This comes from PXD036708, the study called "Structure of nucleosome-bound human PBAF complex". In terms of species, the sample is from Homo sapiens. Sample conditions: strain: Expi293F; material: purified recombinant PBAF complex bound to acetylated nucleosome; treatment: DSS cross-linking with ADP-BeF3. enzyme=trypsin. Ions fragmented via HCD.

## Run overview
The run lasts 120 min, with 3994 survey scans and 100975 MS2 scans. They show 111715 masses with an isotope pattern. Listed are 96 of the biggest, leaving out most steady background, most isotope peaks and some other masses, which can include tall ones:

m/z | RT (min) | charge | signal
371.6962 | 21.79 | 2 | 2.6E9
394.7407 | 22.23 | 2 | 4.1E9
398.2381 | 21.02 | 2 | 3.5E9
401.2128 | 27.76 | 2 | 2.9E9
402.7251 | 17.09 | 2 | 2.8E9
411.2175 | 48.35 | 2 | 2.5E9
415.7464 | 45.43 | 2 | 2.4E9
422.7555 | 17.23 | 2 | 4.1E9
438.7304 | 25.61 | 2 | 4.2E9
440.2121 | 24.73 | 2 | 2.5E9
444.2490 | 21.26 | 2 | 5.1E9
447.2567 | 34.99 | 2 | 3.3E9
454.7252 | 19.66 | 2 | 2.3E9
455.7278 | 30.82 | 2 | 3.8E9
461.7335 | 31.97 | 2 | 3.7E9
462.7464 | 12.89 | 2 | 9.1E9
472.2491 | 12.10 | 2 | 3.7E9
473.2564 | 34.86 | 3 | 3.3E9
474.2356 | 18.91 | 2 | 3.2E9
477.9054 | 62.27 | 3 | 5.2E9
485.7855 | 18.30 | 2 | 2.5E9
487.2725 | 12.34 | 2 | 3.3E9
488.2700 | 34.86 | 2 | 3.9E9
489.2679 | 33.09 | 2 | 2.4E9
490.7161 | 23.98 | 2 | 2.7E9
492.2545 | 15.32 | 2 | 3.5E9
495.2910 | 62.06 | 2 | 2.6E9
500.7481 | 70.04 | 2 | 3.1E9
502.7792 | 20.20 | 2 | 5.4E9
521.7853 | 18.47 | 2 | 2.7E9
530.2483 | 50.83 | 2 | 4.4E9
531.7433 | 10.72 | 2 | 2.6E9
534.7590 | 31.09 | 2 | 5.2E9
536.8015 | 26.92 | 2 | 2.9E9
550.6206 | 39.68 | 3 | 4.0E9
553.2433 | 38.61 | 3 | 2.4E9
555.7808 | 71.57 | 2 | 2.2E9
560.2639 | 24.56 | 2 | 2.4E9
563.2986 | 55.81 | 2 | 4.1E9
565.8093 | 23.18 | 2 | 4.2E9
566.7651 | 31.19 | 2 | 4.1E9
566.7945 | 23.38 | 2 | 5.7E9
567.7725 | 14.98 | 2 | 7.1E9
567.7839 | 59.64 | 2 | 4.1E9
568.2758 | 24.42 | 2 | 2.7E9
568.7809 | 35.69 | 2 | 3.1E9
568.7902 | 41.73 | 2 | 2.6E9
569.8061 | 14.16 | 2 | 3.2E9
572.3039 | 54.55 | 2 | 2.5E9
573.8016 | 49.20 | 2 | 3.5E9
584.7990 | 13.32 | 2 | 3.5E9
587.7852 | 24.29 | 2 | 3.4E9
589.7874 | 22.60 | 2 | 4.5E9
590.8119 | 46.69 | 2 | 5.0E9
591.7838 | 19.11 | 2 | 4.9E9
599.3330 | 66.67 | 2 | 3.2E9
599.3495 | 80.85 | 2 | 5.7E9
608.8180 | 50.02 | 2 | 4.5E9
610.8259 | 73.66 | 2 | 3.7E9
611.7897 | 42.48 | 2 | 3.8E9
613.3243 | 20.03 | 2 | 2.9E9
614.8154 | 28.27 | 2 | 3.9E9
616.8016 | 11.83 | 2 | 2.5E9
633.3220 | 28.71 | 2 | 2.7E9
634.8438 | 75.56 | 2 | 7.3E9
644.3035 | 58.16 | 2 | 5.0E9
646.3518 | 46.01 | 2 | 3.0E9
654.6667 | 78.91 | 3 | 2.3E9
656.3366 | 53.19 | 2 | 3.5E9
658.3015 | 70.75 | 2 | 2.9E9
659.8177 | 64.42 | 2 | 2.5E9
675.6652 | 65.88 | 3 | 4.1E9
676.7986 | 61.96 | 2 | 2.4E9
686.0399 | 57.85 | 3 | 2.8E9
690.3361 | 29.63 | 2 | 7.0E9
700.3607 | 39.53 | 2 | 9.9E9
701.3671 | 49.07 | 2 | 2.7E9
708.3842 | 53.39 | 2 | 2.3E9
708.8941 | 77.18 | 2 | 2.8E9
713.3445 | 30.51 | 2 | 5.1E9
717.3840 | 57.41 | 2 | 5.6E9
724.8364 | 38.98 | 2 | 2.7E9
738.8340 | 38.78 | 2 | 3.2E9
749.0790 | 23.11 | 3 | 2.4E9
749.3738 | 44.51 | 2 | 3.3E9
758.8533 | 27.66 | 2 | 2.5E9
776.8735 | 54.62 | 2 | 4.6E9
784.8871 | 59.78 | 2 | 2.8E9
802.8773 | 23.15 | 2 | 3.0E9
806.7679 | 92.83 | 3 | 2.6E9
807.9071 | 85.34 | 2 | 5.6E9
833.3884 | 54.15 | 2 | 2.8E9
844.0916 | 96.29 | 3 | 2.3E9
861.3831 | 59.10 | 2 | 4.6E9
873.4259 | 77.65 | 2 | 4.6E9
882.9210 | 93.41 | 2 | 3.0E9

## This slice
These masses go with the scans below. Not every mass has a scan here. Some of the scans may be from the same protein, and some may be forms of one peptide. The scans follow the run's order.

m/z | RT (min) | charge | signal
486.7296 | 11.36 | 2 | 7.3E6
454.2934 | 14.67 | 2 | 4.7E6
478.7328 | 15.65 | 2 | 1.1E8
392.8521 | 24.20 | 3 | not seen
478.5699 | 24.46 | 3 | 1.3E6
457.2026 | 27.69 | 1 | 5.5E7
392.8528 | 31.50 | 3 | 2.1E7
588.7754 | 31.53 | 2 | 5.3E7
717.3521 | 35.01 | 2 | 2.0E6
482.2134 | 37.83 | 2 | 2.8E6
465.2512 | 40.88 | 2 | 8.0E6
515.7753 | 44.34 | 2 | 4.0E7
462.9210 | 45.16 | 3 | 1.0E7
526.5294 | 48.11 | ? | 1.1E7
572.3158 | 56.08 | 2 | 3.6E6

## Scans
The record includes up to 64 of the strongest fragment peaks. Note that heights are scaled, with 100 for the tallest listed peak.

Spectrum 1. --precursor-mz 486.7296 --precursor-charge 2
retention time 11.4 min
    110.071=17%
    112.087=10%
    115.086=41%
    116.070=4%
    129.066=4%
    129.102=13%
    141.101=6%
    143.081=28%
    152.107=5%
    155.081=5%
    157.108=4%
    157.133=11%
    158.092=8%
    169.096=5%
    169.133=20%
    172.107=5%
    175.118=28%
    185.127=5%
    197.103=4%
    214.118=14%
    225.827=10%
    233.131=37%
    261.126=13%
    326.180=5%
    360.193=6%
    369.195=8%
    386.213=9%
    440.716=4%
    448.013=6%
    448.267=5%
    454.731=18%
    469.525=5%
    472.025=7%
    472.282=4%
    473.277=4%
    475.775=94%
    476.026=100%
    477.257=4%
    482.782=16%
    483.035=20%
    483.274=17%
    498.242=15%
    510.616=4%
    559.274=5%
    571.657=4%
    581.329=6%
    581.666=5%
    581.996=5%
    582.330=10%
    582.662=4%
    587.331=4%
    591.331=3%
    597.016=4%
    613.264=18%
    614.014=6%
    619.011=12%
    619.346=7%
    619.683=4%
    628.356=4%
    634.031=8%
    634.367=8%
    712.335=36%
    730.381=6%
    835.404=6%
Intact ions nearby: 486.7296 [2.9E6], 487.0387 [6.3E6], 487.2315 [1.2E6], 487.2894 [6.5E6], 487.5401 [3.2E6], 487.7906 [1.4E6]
Top hit: M(+15.99)IVDEGHR, probability 99%
Peak labels:
110.071,imm(H)
112.087,imm(R-NH3)
157.108,y1-H2O
158.092,y1-NH3
175.118,y1
233.131,a2
261.126,b2
360.193,b3
369.195,y3
454.731,precursor-CH4SO 2+
498.242,y4
613.264,y5
712.335,y6

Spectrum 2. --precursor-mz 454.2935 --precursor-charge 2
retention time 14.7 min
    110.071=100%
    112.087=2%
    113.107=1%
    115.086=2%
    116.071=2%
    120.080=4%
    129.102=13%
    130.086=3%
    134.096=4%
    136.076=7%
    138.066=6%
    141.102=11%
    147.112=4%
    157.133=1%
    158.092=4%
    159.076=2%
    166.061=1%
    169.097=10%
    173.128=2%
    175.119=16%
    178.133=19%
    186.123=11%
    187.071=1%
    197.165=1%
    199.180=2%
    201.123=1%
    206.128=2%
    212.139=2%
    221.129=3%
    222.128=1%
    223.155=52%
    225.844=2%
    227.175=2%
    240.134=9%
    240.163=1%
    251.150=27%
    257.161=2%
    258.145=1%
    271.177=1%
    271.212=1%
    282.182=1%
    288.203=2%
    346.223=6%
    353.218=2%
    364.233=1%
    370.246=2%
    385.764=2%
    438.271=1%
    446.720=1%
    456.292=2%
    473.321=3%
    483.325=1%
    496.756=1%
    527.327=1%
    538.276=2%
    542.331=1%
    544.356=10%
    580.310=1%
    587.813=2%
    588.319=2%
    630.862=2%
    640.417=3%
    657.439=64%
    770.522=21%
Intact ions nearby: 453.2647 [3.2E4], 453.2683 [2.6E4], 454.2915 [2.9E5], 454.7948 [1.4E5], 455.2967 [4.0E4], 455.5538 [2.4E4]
Top hit: HILAK(+57.02)IR, probability 75%
Peak labels:
110.071,imm(H)
112.087,imm(R-NH3)
158.092,y1-NH3
175.119,y1
199.180,int. IL-CO
223.155,a2
227.175,int. IL
251.150,b2
257.161,int. AK(+57.02)
271.177,y2-NH3
288.203,y2
346.223,b3-H2O
364.233,b3
370.246,int. LAK(+57.02)
385.764,y6 2+
456.292,y3-NH3
473.321,y3
483.325,int. ILAK(+57.02)
527.327,y4-NH3
544.356,y4
640.417,y5-NH3
657.439,y5
770.522,y6

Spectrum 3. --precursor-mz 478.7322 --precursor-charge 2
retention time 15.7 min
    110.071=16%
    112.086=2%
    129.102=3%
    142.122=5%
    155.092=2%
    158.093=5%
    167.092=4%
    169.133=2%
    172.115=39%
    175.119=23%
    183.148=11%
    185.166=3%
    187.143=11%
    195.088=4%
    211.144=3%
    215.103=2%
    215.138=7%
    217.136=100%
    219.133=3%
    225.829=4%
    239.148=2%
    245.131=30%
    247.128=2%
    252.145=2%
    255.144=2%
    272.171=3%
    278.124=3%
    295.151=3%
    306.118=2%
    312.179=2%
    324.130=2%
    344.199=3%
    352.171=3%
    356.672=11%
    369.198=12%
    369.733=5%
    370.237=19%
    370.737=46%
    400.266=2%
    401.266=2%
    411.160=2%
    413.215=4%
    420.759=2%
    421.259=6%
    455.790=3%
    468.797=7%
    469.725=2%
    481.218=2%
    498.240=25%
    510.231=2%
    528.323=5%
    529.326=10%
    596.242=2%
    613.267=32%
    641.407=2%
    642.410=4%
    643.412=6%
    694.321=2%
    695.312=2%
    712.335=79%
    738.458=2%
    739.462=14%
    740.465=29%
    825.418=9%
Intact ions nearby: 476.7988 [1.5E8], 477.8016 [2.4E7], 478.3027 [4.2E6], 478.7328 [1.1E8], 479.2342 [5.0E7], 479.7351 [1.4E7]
Relative to scan 1, the neutral mass is about 15.99 Da lighter. The peaks in common include that scan's y1, y3, y4, y5 and y6. Shifted by that mass: that scan's b2 to 245.131, b3 to 344.199.
Top hit: MIVDEGHR, probability 99%
Peak labels:
110.071,imm(H)
112.086,imm(R-NH3)
158.093,y1-NH3
167.092,int. GH-CO
175.119,y1
195.088,int. GH
215.103,int. VD
217.136,a2
245.131,b2
295.151,y2-NH3
306.118,int. EGH-H2O
312.179,y2
324.130,int. EGH
344.199,b3
352.171,y3-NH3
356.672,y6 2+
369.198,y3
413.215,y7 2+
469.725,precursor-H2O 2+
481.218,y4-NH3
498.240,y4
596.242,y5-NH3
613.267,y5
694.321,y6-H2O
695.312,y6-NH3
712.335,y6
825.418,y7

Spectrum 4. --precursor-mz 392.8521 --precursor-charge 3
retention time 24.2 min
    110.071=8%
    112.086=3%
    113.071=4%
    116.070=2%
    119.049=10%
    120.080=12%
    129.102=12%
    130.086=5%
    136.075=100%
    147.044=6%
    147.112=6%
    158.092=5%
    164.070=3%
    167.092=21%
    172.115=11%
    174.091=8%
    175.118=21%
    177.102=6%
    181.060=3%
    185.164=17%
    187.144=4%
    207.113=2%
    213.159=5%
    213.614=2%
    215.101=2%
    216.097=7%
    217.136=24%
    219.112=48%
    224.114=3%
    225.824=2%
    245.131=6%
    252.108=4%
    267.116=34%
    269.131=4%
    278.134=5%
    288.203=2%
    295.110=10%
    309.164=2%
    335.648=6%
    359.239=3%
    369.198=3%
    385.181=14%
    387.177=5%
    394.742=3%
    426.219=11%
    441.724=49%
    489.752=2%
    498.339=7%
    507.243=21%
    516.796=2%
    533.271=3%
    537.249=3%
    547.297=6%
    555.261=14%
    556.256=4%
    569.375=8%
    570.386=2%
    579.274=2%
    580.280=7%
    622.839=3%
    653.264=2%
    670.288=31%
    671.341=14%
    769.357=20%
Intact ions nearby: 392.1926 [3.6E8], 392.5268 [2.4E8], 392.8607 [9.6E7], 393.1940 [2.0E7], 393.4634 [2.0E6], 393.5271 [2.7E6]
Top hit: YMIVDEGH(+57.02)R, probability 90%
Peak labels:
110.071,imm(H)
112.086,imm(R-NH3)
136.075,imm(Y)
158.092,y1-NH3
175.118,y1
185.164,int. IV-CO
213.159,int. IV
213.614,y3 2+
215.101,int. VD
217.136,int. MI-CO
224.114,int. GH(+57.02)-CO
245.131,int. MI
252.108,int. GH(+57.02)
267.116,a2
269.131,y4-H2O 2+
278.134,y4 2+
295.110,b2
335.648,y5 2+
369.198,y2
385.181,y6 2+
387.177,precursor-NH3 3+
426.219,y3
441.724,y7 2+
507.243,y8 2+
537.249,y4-H2O
555.261,y4
653.264,y5-NH3
670.288,y5
769.357,y6

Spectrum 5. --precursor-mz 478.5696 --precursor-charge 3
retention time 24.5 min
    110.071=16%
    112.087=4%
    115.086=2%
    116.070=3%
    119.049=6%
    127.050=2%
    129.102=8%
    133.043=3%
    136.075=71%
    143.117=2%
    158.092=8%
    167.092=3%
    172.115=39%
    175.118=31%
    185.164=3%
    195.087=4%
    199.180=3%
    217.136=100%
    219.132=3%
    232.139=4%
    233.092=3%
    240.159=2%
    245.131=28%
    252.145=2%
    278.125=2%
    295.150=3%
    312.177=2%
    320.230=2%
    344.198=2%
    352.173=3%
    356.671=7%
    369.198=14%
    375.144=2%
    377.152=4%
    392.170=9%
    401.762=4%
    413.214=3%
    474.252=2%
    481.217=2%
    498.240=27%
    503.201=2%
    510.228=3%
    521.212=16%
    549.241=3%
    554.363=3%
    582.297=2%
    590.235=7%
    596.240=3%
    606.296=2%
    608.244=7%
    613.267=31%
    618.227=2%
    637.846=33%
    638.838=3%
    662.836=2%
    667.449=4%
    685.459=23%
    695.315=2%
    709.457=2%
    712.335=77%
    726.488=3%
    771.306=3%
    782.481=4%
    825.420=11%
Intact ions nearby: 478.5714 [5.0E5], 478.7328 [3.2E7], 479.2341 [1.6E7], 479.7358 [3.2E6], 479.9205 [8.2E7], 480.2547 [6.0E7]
Compared with scan 3, the neutral mass is about 477.24 Da heavier. The peaks in common include that scan's y2, y3, y4, y5, y6, y6 2+, y7 and y7 2+.
Top hit: WKYMIVDEGHR, probability 99%
Peak labels:
110.071,imm(H)
112.087,imm(R-NH3)
136.075,imm(Y)
158.092,b2 2+
167.092,int. GH-CO
175.118,y1
195.087,int. GH
217.136,int. MI-CO
245.131,int. MI
295.150,y2-NH3
312.177,y2
344.198,int. MIV
352.173,y3-NH3
356.671,y6 2+
369.198,y3
413.214,y7 2+
481.217,y4-NH3
498.240,y4
596.240,y5-NH3
613.267,y5
695.315,y6-NH3
712.335,y6
825.420,y7

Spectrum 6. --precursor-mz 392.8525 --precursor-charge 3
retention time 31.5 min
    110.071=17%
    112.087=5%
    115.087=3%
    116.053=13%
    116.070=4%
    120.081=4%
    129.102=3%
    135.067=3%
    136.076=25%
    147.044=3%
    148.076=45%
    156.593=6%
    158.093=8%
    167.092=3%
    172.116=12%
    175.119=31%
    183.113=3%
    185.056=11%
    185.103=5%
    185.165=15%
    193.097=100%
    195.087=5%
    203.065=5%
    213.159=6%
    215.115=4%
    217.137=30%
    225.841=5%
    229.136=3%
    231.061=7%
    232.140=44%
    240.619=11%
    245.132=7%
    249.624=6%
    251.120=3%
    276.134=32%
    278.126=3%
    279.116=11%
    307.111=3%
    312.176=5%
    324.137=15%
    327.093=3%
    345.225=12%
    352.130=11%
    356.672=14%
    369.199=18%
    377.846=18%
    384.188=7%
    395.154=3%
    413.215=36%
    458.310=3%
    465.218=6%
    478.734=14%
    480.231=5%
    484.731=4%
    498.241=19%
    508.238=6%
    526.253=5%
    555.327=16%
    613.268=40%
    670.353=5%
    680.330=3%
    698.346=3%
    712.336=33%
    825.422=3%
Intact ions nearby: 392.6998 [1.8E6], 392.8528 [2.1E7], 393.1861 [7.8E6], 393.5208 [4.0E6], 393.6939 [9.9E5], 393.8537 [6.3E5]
Against scan 3, this peptide measures about 220.09 Da heavier. Shared peaks include that scan's y2, y3, y4, y5, y6, y6 2+, y7 and y7 2+. Moved by the same mass: scan 3's b2 to 465.218 (b3 here).
Top hit: (+57.02)-YMIVDEGHR, probability 85%
Peak labels:
110.071,imm(H)
112.087,imm(R-NH3)
136.076,imm(Y)
156.593,y2 2+
158.093,y1-NH3
167.092,int. GH-CO
175.119,y1
185.103,y3 2+
185.165,int. IV-CO
193.097,a1
195.087,int. GH
213.159,int. IV
217.137,int. MI-CO
240.619,y4-H2O 2+
245.132,int. MI
249.624,y4 2+
312.176,y2
324.137,a2
352.130,b2
356.672,y6 2+
369.199,y3
413.215,y7 2+
465.218,b3
478.734,y8 2+
480.231,y4-H2O
498.241,y4
613.268,y5
712.336,y6
825.422,y7

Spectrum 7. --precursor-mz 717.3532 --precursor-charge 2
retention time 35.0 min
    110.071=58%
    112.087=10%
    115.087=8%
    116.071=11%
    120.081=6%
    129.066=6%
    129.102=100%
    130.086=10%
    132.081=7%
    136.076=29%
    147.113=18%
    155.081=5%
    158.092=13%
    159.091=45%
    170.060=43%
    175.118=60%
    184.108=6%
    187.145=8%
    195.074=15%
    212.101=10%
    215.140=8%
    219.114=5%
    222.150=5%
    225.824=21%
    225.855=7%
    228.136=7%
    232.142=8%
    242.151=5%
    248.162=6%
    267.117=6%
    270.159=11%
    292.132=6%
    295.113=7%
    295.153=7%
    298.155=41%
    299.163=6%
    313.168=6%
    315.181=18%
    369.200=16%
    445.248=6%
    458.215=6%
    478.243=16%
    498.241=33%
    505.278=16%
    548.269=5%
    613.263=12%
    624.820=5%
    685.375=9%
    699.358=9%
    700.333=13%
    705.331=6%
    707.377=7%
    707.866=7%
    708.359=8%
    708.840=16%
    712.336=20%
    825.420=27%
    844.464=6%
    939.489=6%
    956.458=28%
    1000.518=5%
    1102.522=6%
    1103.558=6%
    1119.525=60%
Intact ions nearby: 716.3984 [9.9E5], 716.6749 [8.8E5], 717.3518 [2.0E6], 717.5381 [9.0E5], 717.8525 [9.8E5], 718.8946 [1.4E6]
The same neutral mass as scan 5, at another charge, but 10 min later. Shared peaks include that scan's y1, y3, y4, y5, y6 and y7.
Top hit: WKYMIVDEGHR, probability 99%
Peak labels:
110.071,imm(H)
112.087,imm(R-NH3)
136.076,imm(Y)
158.092,y1-NH3
159.091,imm(W)
175.118,y1
267.117,int. YM-CO
295.113,int. YM
295.153,y2-NH3
298.155,b2-NH3
315.181,b2
369.200,y3
478.243,b3
498.241,y4
613.263,y5
708.840,precursor-NH3 2+
712.336,y6
825.420,y7
956.458,y8
1119.525,y9

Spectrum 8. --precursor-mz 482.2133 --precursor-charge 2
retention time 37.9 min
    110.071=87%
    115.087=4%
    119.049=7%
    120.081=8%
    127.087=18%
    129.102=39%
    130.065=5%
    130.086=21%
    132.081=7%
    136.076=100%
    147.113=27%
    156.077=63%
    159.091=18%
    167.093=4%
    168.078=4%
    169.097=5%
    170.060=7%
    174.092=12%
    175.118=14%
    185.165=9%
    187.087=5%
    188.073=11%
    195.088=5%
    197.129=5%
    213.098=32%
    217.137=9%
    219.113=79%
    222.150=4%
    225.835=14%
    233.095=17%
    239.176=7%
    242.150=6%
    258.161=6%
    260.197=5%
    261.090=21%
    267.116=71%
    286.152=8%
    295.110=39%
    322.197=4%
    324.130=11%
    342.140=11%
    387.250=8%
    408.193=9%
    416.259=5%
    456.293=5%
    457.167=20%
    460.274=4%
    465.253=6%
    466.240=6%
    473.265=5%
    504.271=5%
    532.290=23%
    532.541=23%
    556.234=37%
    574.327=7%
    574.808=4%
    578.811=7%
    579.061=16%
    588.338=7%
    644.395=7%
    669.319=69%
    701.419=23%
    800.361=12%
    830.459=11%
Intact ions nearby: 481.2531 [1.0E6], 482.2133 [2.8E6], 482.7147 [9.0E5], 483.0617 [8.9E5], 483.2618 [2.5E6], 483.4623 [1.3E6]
Compared with scan 4, this peptide measures about 213.12 Da lighter. The peaks in common include that scan's b2. Shifted by that mass: that scan's y2 to 156.077 (y1 here), y3 to 213.098 (y2 here), y4 to 342.140 (y3 here), y5 to 457.167 (y4 here), y6 to 556.234 (y5 here).
Top hit: YMIVDEGH, probability 99%
Peak labels:
110.071,imm(H)
136.076,imm(Y)
156.077,y1
195.088,y2-H2O
213.098,y2
267.116,a2
295.110,b2
324.130,y3-H2O
342.140,y3
408.193,b3
457.167,y4
556.234,y5
669.319,y6
800.361,y7

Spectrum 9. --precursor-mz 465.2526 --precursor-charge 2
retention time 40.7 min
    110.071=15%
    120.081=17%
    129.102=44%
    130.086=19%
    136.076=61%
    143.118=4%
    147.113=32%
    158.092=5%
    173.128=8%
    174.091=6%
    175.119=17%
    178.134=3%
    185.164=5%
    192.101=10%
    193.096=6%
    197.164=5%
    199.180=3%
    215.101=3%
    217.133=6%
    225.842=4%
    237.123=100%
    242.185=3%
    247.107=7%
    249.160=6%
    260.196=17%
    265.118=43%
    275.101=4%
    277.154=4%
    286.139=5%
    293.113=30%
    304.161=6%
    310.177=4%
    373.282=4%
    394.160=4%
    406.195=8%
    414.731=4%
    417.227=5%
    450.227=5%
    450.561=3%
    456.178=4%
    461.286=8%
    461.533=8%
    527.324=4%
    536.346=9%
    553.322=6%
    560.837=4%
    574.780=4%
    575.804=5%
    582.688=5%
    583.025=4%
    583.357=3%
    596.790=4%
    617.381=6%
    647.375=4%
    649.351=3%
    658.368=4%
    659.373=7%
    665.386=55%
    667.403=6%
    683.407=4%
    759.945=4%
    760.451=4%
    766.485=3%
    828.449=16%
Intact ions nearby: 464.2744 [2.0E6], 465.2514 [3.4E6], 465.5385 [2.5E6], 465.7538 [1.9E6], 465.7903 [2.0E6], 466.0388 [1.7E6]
Top hit: TYEYIIK, probability 99%
Peak labels:
129.102,y1-H2O
130.086,y1-NH3
136.076,imm(Y)
147.113,y1
237.123,a2
242.185,y2-H2O
247.107,b2-H2O
249.160,int. YI-CO
260.196,y2
265.118,b2
275.101,int. YE-H2O
277.154,int. YI
293.113,int. YE
373.282,y3
394.160,b3
406.195,int. EYI
414.731,y6 2+
456.178,int. YEY
536.346,y4
647.375,y5-H2O
665.386,y5
828.449,y6

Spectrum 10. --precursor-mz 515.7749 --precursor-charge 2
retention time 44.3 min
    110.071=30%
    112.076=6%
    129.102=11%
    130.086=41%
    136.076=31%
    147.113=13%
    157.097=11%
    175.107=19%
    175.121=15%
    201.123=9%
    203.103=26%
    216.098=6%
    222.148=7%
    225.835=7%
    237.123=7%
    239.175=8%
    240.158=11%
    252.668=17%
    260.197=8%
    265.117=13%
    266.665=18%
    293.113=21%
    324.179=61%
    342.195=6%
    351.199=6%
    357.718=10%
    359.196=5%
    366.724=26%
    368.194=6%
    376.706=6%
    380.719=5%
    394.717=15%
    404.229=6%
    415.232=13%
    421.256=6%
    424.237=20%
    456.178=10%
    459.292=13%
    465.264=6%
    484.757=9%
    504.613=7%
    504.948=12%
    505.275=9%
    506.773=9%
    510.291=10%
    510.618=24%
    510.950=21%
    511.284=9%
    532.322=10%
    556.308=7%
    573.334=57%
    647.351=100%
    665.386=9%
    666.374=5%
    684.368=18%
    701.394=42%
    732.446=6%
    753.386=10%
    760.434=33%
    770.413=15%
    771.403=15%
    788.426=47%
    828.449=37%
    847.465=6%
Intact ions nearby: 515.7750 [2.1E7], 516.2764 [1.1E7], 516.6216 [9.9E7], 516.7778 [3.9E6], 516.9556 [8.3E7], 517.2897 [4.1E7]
Compared with scan 9, this peptide measures about 101.04 Da heavier. The peaks in common include that scan's y1, y2, y5 and y6.
Top hit: TTYEYIIK, probability 95%
Peak labels:
129.102,y1-H2O
130.086,y1-NH3
136.076,imm(Y)
147.113,y1
175.107,a2
203.103,b2
260.197,y2
506.773,precursor-H2O 2+
665.386,y5
828.449,y6

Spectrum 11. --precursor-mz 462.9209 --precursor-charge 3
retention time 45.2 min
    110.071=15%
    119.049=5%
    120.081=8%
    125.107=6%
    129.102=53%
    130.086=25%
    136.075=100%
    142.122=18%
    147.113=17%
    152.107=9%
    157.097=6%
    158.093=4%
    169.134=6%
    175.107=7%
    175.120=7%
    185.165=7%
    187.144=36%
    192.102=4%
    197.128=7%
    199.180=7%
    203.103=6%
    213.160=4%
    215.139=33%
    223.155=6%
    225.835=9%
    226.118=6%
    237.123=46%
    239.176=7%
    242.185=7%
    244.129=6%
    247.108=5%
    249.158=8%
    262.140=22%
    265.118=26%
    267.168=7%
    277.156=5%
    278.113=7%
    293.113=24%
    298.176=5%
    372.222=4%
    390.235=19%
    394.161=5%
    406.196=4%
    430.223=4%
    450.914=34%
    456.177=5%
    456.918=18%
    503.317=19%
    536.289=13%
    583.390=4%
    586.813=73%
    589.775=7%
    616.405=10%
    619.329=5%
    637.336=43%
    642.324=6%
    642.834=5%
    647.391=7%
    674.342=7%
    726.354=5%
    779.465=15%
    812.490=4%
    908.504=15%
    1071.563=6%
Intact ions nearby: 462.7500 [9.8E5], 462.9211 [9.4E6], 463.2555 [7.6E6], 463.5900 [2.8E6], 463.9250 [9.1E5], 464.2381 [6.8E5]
Top hit: LTTYEYIIKDK, probability 99%
Peak labels:
129.102,y1-H2O
130.086,y1-NH3
136.075,imm(Y)
147.113,y1
175.107,int. TT-CO
187.144,a2
197.128,b2-H2O
203.103,int. TT
215.139,b2
237.123,int. TY-CO
242.185,int. IK
244.129,y2-H2O
247.108,int. TY-H2O
249.158,int. YI-CO
262.140,y2
265.118,int. TY
277.156,int. YI
293.113,int. YE
298.176,b3-H2O
372.222,y3-H2O
390.235,y3
394.161,int. TYE
406.196,int. EYI
456.177,int. YEY
456.918,precursor-H2O 3+
503.317,y4
536.289,y8 2+
586.813,y9 2+
616.405,y5
637.336,y10 2+
779.465,y6
908.504,y7
1071.563,y8

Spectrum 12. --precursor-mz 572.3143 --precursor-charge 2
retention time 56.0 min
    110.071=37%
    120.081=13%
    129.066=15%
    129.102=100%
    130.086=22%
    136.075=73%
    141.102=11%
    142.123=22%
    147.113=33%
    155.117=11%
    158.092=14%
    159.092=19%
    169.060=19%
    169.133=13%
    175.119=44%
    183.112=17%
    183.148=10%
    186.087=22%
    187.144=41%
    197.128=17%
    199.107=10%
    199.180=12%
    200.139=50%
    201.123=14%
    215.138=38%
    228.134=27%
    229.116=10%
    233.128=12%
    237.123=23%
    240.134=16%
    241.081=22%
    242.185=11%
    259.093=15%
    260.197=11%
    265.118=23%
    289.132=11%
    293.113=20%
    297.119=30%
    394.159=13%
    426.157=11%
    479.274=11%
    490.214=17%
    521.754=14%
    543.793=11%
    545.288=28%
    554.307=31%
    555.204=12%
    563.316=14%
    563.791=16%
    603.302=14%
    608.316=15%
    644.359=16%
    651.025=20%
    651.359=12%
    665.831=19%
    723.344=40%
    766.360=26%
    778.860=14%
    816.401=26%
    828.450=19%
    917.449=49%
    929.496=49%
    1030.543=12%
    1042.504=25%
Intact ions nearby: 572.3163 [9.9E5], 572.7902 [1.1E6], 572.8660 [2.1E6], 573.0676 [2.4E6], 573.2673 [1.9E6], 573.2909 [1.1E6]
Against scan 10, this peptide measures about 113.08 Da heavier. Recurring here: that scan's y1, y2 and y6.
Top hit: LTTYEYIIK, probability 99%
Peak labels:
129.102,y1-H2O
130.086,y1-NH3
136.075,imm(Y)
147.113,y1
187.144,a2
197.128,b2-H2O
215.138,b2
242.185,y2-H2O
260.197,y2
394.159,int. TYE
563.316,precursor-H2O 2+
828.450,y6
929.496,y7
1030.543,y8

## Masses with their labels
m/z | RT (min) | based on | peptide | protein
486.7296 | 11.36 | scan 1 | M(+15.99)IVDEGHR | SMARCA4 (or a close relative)
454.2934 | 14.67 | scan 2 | HILAK(+57.02)IR (uncertain) | SMARCA4 (or a close relative), if the peptide is right
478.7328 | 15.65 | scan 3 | MIVDEGHR | SMARCA4 (or a close relative)
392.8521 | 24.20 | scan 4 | YMIVDEGH(+57.02)R | SMARCA4 (or a close relative)
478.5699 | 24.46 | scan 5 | WKYMIVDEGHR | SMARCA4 (or a close relative)
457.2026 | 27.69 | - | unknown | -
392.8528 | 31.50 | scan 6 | (+57.02)-YMIVDEGHR | SMARCA4 (or a close relative)
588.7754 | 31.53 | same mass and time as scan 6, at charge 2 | (+57.02)-YMIVDEGHR | SMARCA4 (or a close relative)
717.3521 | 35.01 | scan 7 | WKYMIVDEGHR | SMARCA4 (or a close relative)
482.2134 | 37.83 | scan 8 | YMIVDEGH | SMARCA4 (or a close relative)
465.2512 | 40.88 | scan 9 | TYEYIIK | SMARCA4 (or a close relative)
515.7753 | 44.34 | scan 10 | TTYEYIIK | SMARCA4 (or a close relative)
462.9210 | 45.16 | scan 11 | LTTYEYIIKDK | SMARCA4 (or a close relative)
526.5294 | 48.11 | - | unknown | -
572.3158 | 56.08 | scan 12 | LTTYEYIIK | SMARCA4 (or a close relative)

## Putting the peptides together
- Scans 1, 3, 4, 5, 6, 7, 8, 9, 10, 11 and 12: 8 peptides of SWI/SNF-related matrix-associated actin-dependent regulator of chromatin subfamily A member 4 (SMARCA4, P51532). These scans cover residues 857-867 and 875-885 of its 1647 residues. Each could also come from a close relative. Scan 2 may belong here too.